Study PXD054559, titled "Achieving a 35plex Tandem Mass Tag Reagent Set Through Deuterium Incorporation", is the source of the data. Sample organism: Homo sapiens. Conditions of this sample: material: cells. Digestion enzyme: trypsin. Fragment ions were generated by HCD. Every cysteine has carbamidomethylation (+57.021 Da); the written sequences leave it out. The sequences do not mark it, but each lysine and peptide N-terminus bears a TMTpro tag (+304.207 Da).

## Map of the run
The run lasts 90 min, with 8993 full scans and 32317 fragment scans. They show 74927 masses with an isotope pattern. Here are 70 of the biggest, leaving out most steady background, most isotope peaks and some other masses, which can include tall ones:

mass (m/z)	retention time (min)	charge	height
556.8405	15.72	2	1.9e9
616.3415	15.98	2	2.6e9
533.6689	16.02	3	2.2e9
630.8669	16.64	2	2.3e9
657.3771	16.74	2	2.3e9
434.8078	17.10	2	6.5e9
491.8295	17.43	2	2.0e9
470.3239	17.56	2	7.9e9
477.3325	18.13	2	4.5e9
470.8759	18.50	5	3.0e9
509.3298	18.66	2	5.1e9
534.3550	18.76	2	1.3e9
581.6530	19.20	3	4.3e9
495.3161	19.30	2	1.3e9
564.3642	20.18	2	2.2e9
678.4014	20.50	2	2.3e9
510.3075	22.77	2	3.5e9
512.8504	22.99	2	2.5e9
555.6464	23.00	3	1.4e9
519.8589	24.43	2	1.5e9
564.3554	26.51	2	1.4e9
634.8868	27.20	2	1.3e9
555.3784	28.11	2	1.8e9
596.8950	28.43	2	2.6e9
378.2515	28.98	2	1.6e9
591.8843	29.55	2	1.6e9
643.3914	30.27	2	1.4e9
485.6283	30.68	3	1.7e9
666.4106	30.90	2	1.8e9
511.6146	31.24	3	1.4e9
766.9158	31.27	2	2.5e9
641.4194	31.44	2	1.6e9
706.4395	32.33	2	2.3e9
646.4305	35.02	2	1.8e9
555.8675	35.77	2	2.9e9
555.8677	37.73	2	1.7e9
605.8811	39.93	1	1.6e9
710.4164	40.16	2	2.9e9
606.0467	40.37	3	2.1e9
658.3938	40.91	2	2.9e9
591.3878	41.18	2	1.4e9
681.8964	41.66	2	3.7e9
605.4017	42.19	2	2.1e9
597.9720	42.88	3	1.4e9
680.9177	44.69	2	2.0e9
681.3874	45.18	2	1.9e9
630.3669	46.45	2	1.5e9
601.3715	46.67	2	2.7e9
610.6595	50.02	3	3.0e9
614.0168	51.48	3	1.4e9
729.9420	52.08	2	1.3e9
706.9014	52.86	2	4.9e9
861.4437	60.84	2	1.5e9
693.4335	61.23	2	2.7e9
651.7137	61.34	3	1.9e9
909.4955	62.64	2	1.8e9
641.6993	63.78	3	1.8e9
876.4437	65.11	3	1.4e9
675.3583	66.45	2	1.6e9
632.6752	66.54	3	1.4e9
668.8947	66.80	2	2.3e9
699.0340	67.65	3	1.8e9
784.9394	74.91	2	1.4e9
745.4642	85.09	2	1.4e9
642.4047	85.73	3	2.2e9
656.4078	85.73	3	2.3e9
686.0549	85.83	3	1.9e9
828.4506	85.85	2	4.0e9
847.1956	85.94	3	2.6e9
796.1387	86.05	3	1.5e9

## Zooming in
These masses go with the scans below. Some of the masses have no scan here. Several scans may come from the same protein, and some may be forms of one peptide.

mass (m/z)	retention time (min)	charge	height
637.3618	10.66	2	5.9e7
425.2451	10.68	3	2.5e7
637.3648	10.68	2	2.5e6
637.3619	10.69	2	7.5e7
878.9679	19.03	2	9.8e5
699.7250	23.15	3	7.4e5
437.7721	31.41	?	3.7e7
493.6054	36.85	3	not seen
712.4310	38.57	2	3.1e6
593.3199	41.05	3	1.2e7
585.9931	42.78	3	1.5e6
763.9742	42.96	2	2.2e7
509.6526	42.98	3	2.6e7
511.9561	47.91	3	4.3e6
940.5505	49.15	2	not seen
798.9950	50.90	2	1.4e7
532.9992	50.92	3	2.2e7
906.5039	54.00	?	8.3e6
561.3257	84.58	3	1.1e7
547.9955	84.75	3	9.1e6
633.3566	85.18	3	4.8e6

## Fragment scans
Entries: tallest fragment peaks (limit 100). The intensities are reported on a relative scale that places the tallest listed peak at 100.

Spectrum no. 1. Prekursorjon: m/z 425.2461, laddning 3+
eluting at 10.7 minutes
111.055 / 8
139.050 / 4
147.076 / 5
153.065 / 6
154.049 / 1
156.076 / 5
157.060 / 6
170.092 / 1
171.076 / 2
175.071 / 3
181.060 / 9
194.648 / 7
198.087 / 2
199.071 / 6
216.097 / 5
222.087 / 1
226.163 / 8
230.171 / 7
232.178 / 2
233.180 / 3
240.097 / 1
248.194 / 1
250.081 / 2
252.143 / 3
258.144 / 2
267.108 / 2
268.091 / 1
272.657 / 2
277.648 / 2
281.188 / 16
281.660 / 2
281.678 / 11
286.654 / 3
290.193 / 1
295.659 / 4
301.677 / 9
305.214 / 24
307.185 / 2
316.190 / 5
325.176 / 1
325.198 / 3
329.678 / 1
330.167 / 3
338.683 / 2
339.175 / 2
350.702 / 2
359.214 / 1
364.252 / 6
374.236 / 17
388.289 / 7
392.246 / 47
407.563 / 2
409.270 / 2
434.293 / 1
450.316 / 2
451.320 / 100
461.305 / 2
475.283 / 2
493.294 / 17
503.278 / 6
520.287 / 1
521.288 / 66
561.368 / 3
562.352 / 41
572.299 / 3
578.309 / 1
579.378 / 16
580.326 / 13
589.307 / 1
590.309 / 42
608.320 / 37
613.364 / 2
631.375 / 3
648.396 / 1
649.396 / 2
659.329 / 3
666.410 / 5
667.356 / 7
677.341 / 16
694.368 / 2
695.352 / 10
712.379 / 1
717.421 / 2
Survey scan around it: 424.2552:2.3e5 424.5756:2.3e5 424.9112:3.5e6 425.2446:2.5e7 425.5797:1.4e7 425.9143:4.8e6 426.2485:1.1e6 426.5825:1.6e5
Proposed peptide: STDSGAK
Reliability: 0.95
Source protein: Zinc finger ZZ-type and EF-hand domain-containing protein 1 (ZZEF1, O43149)
Peaks accounted for: internal SGA-H2O at 198.087 | internal SGA at 216.097 | y1 2+ at 226.163 | y3-NH3 2+ at 281.678 | y3 2+ at 290.193 | intact tag at 305.214 | y4-NH3 2+ at 325.198 | a1 at 364.252 | b1 at 392.246 | y1-NH3 at 434.293 | y1 at 451.320 | b2-H2O at 475.283 | b2 at 493.294 | y3-H2O at 561.368 | y3-NH3 at 562.352 | y3 at 579.378 | a3 at 580.326 | b3-H2O at 590.309 | b3 at 608.320 | y4-H2O at 648.396 | y4 at 666.410 | a4 at 667.356 | b4-H2O at 677.341 | b4 at 695.352

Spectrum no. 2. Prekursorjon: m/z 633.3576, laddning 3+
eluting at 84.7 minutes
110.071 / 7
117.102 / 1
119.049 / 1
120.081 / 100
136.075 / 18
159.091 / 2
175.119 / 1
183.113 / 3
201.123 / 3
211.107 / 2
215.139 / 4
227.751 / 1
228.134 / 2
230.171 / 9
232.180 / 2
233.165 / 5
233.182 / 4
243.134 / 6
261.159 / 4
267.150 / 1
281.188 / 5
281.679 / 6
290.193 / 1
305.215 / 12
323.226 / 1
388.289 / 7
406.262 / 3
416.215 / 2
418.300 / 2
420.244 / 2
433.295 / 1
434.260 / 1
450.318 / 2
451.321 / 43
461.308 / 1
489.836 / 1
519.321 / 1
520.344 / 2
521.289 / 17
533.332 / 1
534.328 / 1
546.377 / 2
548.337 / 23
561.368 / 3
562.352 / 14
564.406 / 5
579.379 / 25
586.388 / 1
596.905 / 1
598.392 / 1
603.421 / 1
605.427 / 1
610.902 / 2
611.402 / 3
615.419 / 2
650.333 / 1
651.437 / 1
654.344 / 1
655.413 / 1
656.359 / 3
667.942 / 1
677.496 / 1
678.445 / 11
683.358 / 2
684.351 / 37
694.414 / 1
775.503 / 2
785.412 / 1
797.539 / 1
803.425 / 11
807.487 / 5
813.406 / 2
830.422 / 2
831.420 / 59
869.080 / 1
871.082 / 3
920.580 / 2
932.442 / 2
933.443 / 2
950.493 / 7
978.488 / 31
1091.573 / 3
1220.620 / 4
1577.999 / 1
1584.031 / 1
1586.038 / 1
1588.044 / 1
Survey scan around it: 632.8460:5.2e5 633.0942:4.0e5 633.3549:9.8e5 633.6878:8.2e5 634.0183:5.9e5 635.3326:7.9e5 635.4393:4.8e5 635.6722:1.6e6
Proposed peptide: TDYFFLEVQK
Reliability: 0.99
Source protein: Zinc finger ZZ-type and EF-hand domain-containing protein 1 (ZZEF1, O43149)
Peaks accounted for: imm. F at 120.081 | imm. Y at 136.075 | internal LE-CO at 215.139 | internal VQ at 228.134 | internal FL-CO at 233.165 | internal LE at 243.134 | internal FL at 261.159 | y2-NH3 2+ at 281.679 | y2 2+ at 290.193 | intact tag at 305.215 | b1 at 406.262 | y1 at 451.321 | b2 at 521.289 | y6 2+ at 534.328 | y2-H2O at 561.368 | y2-NH3 at 562.352 | y2 at 579.379 | a3 at 656.359 | y3 at 678.445 | b3 at 684.351 | a4 at 803.425 | y4 at 807.487 | b4-H2O at 813.406 | b4 at 831.420 | y5 at 920.580 | a5 at 950.493 | b5 at 978.488 | b6 at 1091.573 | b7 at 1220.620

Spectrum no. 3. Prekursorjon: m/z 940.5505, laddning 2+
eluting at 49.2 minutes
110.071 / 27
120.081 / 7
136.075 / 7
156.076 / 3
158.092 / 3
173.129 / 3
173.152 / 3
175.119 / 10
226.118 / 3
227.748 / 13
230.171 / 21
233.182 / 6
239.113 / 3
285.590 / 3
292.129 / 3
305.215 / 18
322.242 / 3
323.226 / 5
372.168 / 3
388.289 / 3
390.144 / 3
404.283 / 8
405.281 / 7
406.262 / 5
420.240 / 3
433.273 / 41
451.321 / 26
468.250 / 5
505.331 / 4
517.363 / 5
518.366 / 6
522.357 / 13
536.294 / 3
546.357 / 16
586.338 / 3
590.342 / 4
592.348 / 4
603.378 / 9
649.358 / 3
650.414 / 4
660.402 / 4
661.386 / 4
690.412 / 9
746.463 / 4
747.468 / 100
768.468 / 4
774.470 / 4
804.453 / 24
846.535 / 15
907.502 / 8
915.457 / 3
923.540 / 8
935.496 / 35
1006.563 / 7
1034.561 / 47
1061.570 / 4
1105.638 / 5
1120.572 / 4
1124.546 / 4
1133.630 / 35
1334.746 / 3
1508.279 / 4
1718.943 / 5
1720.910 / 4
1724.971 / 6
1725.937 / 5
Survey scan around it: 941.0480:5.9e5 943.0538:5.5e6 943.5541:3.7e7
Proposed peptide: QLGSNMVVPQAK
Reliability: 0.99
Source protein: Zinc finger ZZ-type and EF-hand domain-containing protein 1 (ZZEF1, O43149)
Peaks accounted for: internal PQ at 226.118 | intact tag at 305.215 | internal GSNM at 390.144 | a1 at 405.281 | b1 at 433.273 | y1 at 451.321 | y2-NH3 at 505.331 | a2 at 518.366 | y2 at 522.357 | b2 at 546.357 | b3 at 603.378 | y3 at 650.414 | b4 at 690.412 | y4 at 747.468 | b5 at 804.453 | y5 at 846.535 | a6 at 907.502 | b6 at 935.496 | a7 at 1006.563 | b7 at 1034.561 | a8 at 1105.638 | b8 at 1133.630 | y10 at 1334.746

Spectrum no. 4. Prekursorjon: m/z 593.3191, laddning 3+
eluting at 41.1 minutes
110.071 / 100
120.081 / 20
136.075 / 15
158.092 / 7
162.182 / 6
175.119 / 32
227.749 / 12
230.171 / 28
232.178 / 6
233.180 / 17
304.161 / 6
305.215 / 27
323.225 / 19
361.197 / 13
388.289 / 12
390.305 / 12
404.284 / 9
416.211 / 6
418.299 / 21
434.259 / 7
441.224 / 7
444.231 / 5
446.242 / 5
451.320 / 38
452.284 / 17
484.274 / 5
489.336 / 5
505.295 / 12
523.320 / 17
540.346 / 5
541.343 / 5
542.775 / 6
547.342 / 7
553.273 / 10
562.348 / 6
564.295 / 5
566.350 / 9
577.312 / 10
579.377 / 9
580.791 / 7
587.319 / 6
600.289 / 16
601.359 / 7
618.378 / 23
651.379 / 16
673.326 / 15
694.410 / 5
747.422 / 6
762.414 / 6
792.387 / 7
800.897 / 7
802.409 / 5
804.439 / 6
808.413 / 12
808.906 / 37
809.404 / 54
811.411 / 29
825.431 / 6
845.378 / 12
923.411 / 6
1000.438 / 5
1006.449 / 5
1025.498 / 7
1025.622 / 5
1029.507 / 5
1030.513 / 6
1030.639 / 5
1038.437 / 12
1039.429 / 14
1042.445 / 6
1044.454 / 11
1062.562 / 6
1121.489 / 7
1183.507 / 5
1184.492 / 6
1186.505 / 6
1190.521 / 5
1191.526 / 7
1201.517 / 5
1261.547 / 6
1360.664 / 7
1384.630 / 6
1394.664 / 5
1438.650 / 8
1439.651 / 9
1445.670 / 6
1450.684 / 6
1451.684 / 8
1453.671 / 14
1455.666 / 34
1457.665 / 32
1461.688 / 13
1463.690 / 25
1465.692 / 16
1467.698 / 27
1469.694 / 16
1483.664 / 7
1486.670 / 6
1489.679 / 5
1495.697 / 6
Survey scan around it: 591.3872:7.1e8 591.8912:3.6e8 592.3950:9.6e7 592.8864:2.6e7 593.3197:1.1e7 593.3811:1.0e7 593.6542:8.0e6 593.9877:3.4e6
Proposed peptide: IAELSEDDQK with a sodium ion in place of a proton (+21.982 Da) (unlocalised)
Reliability: 0.40
Source protein: GTP-binding protein 4 (GTPBP4, Q9BZE4), if the peptide is right
Peaks accounted for: intact tag at 305.215 | a1 at 390.305 | y4 2+ at 416.211 | b1 at 418.299 | y1 at 451.320 | b2 at 489.336 | y2-NH3 at 562.348 | y2 at 579.377 | y7 2+ at 580.791 | precursor-H2O 3+ at 587.319 | b3 at 618.378 | y3 at 694.410 | y9 at 1360.664

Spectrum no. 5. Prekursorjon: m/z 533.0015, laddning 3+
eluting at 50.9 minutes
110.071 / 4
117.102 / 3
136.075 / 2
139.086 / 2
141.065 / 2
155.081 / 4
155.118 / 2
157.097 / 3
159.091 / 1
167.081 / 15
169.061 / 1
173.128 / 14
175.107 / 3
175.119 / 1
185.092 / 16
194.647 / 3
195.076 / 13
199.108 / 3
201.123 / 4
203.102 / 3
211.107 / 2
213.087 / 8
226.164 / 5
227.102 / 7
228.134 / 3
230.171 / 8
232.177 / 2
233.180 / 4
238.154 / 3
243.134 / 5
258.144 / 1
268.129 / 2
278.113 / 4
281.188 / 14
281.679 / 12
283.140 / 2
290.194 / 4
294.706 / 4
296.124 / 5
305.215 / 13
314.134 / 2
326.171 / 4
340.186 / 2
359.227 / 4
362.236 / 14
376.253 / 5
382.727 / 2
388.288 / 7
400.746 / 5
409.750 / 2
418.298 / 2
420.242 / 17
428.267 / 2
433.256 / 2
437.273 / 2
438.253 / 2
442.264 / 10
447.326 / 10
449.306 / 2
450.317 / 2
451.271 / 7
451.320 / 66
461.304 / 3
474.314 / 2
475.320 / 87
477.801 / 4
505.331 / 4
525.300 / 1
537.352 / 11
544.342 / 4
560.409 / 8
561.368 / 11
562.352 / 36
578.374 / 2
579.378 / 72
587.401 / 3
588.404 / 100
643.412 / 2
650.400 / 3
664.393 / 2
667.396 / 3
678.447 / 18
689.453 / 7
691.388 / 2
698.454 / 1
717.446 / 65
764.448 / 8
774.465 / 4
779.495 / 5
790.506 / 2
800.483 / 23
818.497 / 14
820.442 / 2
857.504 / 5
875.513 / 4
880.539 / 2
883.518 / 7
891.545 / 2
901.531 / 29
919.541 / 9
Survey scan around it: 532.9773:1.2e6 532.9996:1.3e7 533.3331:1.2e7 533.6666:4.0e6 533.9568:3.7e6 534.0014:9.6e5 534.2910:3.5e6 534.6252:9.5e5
Proposed peptide: GLLETTVQK
Reliability: 0.99
Source protein: U4/U6.U5 tri-snRNP-associated protein 1 (SART1, O43290)
Peaks accounted for: internal TV-CO at 173.128 | internal TT-CO at 175.107 | internal TT-H2O at 185.092 | internal TV at 201.123 | internal TT at 203.102 | y1 2+ at 226.164 | internal VQ at 228.134 | internal LE at 243.134 | y2-NH3 2+ at 281.679 | y2 2+ at 290.194 | intact tag at 305.215 | b1 at 362.236 | a2 at 447.326 | y1 at 451.320 | b2 at 475.320 | a3 at 560.409 | y2-H2O at 561.368 | y2-NH3 at 562.352 | y2 at 579.378 | b3 at 588.404 | y3 at 678.447 | a4 at 689.453 | b4 at 717.446 | y4 at 779.495 | b5-H2O at 800.483 | b5 at 818.497 | y5 at 880.539 | a6 at 891.545 | b6-H2O at 901.531 | b6 at 919.541

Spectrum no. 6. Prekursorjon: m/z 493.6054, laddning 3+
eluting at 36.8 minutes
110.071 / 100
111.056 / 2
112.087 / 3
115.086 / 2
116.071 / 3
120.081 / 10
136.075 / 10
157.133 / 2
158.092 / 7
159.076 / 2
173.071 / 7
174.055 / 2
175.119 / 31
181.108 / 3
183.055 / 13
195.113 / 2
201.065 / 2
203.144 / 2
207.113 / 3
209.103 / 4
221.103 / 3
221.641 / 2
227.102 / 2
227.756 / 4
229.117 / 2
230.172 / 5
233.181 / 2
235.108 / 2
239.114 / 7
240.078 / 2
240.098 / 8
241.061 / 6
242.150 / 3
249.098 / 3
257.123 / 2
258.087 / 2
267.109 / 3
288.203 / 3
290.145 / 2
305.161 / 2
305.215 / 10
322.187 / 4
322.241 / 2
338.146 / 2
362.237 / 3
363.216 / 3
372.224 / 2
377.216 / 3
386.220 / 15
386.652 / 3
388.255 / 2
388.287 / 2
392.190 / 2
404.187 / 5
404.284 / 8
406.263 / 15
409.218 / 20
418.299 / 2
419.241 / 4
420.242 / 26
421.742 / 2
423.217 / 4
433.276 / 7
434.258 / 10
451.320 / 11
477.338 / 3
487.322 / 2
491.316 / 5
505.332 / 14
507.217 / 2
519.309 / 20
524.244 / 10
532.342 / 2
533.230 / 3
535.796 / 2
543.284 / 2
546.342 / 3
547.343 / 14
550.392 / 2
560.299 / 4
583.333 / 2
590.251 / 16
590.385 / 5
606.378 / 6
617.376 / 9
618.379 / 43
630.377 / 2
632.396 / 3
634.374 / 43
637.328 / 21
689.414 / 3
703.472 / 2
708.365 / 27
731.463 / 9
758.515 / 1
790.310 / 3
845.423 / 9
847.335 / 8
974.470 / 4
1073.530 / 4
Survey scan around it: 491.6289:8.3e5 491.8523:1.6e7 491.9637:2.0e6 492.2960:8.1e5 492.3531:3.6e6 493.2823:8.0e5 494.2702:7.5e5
Proposed peptide: TVEHAIDSFR
Reliability: 0.90
Source protein: U4/U6.U5 tri-snRNP-associated protein 1 (SART1, O43290)
Peaks accounted for: imm. H at 110.071 | imm. R-NH3 at 112.087 | imm. F at 120.081 | y1-NH3 at 158.092 | y1 at 175.119 | internal HA-CO at 181.108 | internal SF-CO at 207.113 | internal HA at 209.103 | internal VE at 229.117 | internal SF at 235.108 | internal EH-CO at 239.114 | internal EH-H2O at 249.098 | internal EH at 267.109 | y2-NH3 at 305.161 | intact tag at 305.215 | y2 at 322.187 | internal EHA at 338.146 | b4-H2O 2+ at 377.216 | b4 2+ at 386.220 | y3-NH3 at 392.190 | b1 at 406.263 | y3 at 409.218 | b5 2+ at 421.742 | y7 2+ at 423.217 | a2 at 477.338 | b2-H2O at 487.322 | b2 at 505.332 | y4-NH3 at 507.217 | y4 at 524.244 | b7 2+ at 535.796 | a3 at 606.378 | b3 at 634.374 | y5 at 637.328 | y6 at 708.365 | y7 at 845.423 | y8 at 974.470 | y9 at 1073.530

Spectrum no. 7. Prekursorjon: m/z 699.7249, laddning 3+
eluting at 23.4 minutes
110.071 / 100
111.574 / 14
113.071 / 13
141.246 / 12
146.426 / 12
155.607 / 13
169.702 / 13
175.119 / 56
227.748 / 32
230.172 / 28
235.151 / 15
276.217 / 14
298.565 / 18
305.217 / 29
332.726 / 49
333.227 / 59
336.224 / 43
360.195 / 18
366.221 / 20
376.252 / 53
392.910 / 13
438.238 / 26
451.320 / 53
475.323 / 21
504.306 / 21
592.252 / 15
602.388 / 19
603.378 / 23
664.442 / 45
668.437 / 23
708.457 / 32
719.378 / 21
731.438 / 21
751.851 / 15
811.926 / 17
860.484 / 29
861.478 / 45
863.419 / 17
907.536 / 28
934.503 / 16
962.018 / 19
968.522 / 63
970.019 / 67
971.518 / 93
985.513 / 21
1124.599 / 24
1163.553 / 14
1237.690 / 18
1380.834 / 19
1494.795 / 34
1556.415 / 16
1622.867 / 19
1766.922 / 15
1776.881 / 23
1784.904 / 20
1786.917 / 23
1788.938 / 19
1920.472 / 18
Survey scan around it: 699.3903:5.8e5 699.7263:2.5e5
Proposed peptide: AVQGAELSEAGN(+0.98)GKR as its M+1 isotope
Reliability: 0.90
Source protein: Zinc finger ZZ-type and EF-hand domain-containing protein 1 (ZZEF1, O43149)
Peaks accounted for: y1 at 175.119 | intact tag at 305.217 | y3 2+ at 332.726 | y3 2+ M+1 at 333.227 | b1 at 376.252 | b2 at 475.323 | b3 at 603.378 | y3 at 664.442 | b5 at 731.438 | b6 at 860.484 | y6 at 907.536

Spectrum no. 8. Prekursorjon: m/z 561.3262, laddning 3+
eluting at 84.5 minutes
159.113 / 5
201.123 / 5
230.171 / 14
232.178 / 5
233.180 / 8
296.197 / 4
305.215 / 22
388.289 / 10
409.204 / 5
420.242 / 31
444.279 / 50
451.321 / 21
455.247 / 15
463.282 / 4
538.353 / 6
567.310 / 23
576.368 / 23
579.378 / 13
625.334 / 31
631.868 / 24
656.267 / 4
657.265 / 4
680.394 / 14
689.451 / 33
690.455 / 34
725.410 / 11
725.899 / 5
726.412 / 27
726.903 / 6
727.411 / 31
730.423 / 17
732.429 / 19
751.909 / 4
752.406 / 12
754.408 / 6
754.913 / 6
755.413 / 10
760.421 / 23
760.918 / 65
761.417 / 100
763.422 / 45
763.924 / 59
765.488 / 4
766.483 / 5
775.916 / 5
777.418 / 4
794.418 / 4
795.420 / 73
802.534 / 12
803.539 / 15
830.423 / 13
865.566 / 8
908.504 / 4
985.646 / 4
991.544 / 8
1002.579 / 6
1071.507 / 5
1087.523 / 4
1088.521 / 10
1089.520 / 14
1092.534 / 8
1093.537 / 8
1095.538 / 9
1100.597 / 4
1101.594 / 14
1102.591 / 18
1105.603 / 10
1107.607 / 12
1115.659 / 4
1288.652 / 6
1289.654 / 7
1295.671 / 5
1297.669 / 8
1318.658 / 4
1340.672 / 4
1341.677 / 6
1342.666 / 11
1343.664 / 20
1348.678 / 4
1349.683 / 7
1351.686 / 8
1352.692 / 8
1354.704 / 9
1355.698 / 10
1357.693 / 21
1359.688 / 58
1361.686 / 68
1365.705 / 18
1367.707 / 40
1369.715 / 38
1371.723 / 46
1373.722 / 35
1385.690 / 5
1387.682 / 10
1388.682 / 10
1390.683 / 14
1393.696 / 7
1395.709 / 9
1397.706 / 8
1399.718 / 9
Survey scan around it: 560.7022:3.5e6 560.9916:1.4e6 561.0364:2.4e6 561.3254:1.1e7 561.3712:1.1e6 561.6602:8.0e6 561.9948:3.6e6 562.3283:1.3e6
Proposed peptide: not identified

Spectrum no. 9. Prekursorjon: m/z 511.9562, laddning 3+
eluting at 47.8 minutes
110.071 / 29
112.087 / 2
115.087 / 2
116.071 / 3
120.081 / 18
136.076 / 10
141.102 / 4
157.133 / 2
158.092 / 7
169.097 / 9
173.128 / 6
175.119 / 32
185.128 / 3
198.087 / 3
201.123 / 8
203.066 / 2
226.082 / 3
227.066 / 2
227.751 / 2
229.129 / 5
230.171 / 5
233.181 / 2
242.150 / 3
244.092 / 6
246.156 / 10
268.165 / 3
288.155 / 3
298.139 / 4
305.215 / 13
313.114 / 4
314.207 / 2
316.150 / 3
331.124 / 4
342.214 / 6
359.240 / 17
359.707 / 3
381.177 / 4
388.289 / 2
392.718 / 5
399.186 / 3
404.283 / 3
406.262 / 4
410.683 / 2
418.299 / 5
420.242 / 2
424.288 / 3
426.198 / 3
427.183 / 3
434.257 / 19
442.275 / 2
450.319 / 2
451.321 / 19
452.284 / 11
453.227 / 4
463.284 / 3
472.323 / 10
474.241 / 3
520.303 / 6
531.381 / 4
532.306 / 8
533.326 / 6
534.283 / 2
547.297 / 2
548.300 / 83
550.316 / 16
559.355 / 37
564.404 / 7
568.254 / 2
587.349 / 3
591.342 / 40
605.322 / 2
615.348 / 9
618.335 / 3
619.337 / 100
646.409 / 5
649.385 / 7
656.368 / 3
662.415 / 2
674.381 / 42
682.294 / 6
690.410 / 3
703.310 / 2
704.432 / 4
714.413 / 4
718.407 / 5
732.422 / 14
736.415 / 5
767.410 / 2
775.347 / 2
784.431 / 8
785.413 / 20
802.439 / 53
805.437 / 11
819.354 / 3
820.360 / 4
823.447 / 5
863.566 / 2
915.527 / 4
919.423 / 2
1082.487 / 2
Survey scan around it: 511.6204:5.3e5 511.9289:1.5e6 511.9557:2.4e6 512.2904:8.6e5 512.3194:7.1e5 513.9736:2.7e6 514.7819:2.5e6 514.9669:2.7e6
Proposed peptide: ENALQDSILAR
Reliability: 0.99
Source protein: Utrophin (UTRN, P46939)
Peaks accounted for: imm. R-NH3 at 112.087 | internal AL-CO at 157.133 | y1-NH3 at 158.092 | internal SI-CO at 173.128 | y1 at 175.119 | internal AL at 185.128 | internal SI at 201.123 | internal DS at 203.066 | y2-NH3 at 229.129 | internal LQ at 242.150 | internal QD at 244.092 | y2 at 246.156 | internal DSI-H2O at 298.139 | intact tag at 305.215 | internal QDS-H2O at 313.114 | internal SIL at 314.207 | internal DSI at 316.150 | internal QDS at 331.124 | y3-NH3 at 342.214 | y3 at 359.240 | y7-H2O 2+ at 392.718 | a1 at 406.262 | b1 at 434.257 | y4 at 472.323 | a2 at 520.303 | b2 at 548.300 | y5 at 559.355 | a3 at 591.342 | b3 at 619.337 | y6-H2O at 656.368 | y6 at 674.381 | b4-H2O at 714.413 | b4 at 732.422 | y7-H2O at 784.431 | y7-NH3 at 785.413 | y7 at 802.439 | y8 at 915.527

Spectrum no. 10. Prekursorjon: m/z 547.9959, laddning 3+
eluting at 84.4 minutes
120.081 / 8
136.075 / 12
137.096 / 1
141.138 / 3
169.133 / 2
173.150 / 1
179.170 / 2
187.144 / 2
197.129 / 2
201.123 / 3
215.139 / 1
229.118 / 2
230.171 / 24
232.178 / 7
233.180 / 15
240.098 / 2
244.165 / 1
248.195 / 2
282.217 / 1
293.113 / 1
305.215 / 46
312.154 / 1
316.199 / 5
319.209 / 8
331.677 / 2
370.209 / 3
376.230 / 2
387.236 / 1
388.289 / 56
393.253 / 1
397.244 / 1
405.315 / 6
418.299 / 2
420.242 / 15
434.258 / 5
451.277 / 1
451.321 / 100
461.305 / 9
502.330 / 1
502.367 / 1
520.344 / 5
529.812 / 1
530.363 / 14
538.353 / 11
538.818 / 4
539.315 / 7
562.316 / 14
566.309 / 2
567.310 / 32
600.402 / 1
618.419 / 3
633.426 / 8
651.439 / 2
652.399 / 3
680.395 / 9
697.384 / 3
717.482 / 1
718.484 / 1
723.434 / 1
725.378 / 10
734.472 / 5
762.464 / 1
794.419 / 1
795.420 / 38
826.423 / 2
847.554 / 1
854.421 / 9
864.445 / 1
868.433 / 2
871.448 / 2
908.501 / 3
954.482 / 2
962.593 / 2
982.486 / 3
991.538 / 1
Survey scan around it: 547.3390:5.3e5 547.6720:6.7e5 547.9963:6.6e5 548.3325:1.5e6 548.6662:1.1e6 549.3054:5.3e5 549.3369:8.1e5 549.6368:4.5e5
Proposed peptide: DFIDLT(-18.01)LSK
Reliability: 0.65
Could also be: DFIDLTLS(-18.01)K 0.20
The peaks do not settle the modification site.
Source protein: GTP-binding protein 4 (GTPBP4, Q9BZE4)
Peaks accounted for (top candidate): imm. F at 120.081 | internal LT(-18.01)-CO at 169.133 | internal LT(-18.01) at 197.129 | internal LS at 201.123 | internal ID at 229.118 | intact tag at 305.215 | internal DLT(-18.01) at 312.154 | internal LT(-18.01)LS at 397.244 | b1 at 420.242 | y1 at 451.321 | y2-H2O at 520.344 | y2 at 538.353 | a2 at 539.315 | b2 at 567.310 | y3-H2O at 633.426 | y3 at 651.439 | a3 at 652.399 | b3 at 680.395 | y4 at 734.472 | b4 at 795.420 | y5 at 847.554 | b5 at 908.501 | y6 at 962.593 | b6 at 991.538

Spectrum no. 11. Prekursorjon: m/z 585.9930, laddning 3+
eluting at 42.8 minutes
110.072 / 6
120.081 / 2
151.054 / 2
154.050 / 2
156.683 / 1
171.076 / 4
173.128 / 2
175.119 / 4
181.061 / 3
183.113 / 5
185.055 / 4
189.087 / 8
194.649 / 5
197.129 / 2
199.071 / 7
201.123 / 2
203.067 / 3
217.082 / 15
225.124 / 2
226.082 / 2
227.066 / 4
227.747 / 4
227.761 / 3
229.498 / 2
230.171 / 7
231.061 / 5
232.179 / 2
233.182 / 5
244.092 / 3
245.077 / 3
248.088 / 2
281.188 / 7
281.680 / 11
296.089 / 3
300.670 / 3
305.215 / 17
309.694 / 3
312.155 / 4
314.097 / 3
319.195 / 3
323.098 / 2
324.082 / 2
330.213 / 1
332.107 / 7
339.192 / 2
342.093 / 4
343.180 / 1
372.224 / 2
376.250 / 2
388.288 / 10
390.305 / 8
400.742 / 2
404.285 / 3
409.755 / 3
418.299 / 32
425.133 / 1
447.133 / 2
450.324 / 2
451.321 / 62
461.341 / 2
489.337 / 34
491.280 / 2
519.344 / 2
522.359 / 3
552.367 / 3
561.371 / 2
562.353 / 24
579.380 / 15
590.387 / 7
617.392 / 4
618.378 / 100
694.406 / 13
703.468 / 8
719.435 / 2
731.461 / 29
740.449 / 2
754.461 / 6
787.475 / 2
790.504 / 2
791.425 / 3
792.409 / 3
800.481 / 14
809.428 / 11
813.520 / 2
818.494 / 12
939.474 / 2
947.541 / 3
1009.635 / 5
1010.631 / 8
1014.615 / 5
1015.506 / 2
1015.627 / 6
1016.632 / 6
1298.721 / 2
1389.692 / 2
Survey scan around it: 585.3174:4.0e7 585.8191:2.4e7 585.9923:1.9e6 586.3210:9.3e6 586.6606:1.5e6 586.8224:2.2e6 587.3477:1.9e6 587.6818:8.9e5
Proposed peptide: IAELSEDDQK
Reliability: 0.99
Source protein: GTP-binding protein 4 (GTPBP4, Q9BZE4)
Peaks accounted for: internal LS-CO at 173.128 | internal LS-H2O at 183.113 | internal SE-CO at 189.087 | internal SE-H2O at 199.071 | internal LS at 201.123 | internal DD-CO at 203.067 | internal SE at 217.082 | internal ED-H2O at 227.066 | internal DD at 231.061 | internal DQ at 244.092 | internal ED at 245.077 | y2-NH3 2+ at 281.680 | intact tag at 305.215 | internal SED-H2O at 314.097 | internal SED at 332.107 | y3-NH3 2+ at 339.192 | a1 at 390.305 | b1 at 418.299 | internal SEDD at 447.133 | y1 at 451.321 | a2 at 461.341 | b2 at 489.337 | y2-H2O at 561.371 | y2-NH3 at 562.353 | y2 at 579.380 | a3 at 590.387 | b3 at 618.378 | y3 at 694.406 | a4 at 703.468 | b4 at 731.461 | a5 at 790.504 | y4-H2O at 791.425 | y4-NH3 at 792.409 | b5-H2O at 800.481 | y4 at 809.428 | b5 at 818.494 | b6 at 947.541

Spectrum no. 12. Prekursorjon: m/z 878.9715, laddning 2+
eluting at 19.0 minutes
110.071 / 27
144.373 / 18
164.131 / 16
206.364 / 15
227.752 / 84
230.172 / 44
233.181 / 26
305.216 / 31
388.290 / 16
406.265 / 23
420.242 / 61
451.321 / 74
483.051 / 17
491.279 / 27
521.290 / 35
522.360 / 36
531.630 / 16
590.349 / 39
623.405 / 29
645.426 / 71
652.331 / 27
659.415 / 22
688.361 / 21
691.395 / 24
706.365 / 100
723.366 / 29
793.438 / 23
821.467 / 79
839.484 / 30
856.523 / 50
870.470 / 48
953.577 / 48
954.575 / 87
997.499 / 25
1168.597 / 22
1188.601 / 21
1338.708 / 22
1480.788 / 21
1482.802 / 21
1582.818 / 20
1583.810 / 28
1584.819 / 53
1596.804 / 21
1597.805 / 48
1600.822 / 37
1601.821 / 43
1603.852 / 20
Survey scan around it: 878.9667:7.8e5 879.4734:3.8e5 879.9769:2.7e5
Proposed peptide: no reliable match

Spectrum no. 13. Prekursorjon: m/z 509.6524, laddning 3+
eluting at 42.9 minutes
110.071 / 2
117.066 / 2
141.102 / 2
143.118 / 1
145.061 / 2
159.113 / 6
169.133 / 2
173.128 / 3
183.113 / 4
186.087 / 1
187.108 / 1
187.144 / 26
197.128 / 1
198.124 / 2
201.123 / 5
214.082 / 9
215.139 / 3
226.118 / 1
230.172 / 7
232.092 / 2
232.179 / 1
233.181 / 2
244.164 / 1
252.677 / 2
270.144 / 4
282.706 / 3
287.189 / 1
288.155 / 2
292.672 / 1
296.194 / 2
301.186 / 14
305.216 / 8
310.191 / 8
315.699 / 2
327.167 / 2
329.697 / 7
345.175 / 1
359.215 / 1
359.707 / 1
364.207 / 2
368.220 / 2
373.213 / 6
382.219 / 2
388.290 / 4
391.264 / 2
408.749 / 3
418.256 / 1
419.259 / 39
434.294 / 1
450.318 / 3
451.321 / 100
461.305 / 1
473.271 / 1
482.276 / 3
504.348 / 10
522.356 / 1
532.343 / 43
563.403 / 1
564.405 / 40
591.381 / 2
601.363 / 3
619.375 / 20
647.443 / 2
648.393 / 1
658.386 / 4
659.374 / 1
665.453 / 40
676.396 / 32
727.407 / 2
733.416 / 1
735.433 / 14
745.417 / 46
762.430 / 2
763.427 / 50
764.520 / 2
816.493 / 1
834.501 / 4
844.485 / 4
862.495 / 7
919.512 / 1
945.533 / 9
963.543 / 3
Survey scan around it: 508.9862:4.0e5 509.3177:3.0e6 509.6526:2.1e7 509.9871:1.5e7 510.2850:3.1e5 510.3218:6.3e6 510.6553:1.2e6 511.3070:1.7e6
Proposed peptide: NISGSVTLK
Reliability: 0.99
Source protein: Protein PALS2 (PALS2, Q9NZW5)
Peaks accounted for: internal SG-CO at 117.066 | internal SG at 145.061 | internal SV-CO at 159.113 | internal IS-CO at 173.128 | internal IS-H2O at 183.113 | internal SV at 187.108 | internal TL-CO at 187.144 | internal TL-H2O at 197.128 | internal IS at 201.123 | internal SGS-H2O at 214.082 | internal TL at 215.139 | internal SGS at 232.092 | internal SVT-H2O at 270.144 | y2 2+ at 282.706 | internal SVT at 288.155 | intact tag at 305.216 | internal ISGS at 345.175 | a1 at 391.264 | b1 at 419.259 | y1-NH3 at 434.294 | y1 at 451.321 | a2 at 504.348 | b2 at 532.343 | y2 at 564.405 | a3 at 591.381 | b3-H2O at 601.363 | b3 at 619.375 | y3-H2O at 647.443 | b4-H2O at 658.386 | b4-NH3 at 659.374 | y3 at 665.453 | b4 at 676.396 | a5 at 735.433 | b5-H2O at 745.417 | b5 at 763.427 | y4 at 764.520 | a6 at 834.501 | b6-H2O at 844.485 | b6 at 862.495 | b7-H2O at 945.533 | b7 at 963.543

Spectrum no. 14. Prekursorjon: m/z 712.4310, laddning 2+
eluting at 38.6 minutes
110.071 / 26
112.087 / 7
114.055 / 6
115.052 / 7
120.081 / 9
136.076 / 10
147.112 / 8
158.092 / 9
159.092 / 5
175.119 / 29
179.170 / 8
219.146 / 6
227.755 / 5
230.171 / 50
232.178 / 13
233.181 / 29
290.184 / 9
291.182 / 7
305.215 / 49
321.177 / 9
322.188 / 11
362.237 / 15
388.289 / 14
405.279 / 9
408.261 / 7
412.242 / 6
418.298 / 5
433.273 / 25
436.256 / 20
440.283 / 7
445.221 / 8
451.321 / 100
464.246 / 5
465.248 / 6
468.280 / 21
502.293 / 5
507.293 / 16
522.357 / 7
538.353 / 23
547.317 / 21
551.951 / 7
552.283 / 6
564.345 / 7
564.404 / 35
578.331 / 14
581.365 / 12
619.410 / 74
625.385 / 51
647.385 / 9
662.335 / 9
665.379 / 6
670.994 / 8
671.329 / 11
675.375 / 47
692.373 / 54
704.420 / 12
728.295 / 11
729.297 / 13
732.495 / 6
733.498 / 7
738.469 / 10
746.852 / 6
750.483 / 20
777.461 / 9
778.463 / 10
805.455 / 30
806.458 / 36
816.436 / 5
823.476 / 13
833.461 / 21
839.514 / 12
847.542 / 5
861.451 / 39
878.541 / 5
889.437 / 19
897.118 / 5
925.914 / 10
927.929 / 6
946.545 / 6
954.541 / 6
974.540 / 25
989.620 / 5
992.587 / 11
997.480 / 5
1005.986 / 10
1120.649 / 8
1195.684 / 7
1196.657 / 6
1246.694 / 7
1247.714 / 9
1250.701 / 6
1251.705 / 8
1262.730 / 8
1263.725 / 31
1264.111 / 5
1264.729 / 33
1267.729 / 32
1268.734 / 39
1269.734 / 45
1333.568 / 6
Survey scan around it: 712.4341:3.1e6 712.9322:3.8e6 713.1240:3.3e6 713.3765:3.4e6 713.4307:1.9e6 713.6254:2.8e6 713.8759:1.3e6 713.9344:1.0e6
Proposed peptide: MAANIPAK
Reliability: 0.99
Source protein: Kelch repeat and BTB domain-containing protein 2 (KBTBD2, Q8IY47)
Peaks accounted for: intact tag at 305.215 | a1 at 408.261 | b1 at 436.256 | y1 at 451.321 | b2 at 507.293 | y2 at 522.357 | b3 at 578.331 | y3 at 619.410 | b4 at 692.373 | y4 at 732.495 | a5 at 777.461 | b5 at 805.455

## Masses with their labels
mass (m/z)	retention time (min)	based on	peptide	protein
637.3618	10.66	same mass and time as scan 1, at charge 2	STDSGAK	ZZEF1
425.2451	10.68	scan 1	STDSGAK	ZZEF1
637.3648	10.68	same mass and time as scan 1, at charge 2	STDSGAK	ZZEF1
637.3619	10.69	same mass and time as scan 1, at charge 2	STDSGAK	ZZEF1
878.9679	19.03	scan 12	unassigned	-
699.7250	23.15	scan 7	AVQGAELSEAGN(+0.98)GKR as its M+1 isotope	ZZEF1
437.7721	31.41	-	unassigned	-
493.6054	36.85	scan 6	TVEHAIDSFR	SART1
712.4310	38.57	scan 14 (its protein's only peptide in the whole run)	MAANIPAK	KBTBD2 (rests on one peptide)
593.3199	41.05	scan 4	IAELSEDDQK plus a sodium ion in place of a proton (+21.982 Da), site not determined (only a guess)	GTPBP4, if the peptide is right
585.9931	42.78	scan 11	IAELSEDDQK	GTPBP4
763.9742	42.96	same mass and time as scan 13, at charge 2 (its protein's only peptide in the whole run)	NISGSVTLK	PALS2 (rests on one peptide)
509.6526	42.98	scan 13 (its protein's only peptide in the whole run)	NISGSVTLK	PALS2 (rests on one peptide)
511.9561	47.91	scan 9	ENALQDSILAR	UTRN
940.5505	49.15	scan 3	QLGSNMVVPQAK	ZZEF1
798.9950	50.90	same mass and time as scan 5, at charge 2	GLLETTVQK	SART1
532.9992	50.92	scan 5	GLLETTVQK	SART1
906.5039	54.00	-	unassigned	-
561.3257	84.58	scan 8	unassigned	-
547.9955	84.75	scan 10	DFIDLT(-18.01)LSK (site uncertain)	GTPBP4
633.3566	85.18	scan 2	TDYFFLEVQK	ZZEF1

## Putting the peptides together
- Scans 1, 2, 3 and 7: 4 peptides of Zinc finger ZZ-type and EF-hand domain-containing protein 1 (ZZEF1, O43149). These scans cover residues 981-987, 1229-1240, 1994-2008 and 2492-2501 of its 2961 residues.
- Scans 5 and 6: 2 peptides of U4/U6.U5 tri-snRNP-associated protein 1 (SART1, O43290). These scans cover residues 258-267 and 649-657 of its 800 residues.
- Scans 10 and 11: 2 peptides of GTP-binding protein 4 (GTPBP4, Q9BZE4). These scans cover residues 17-25 and 296-305 of its 634 residues. Scan 4 may belong here too.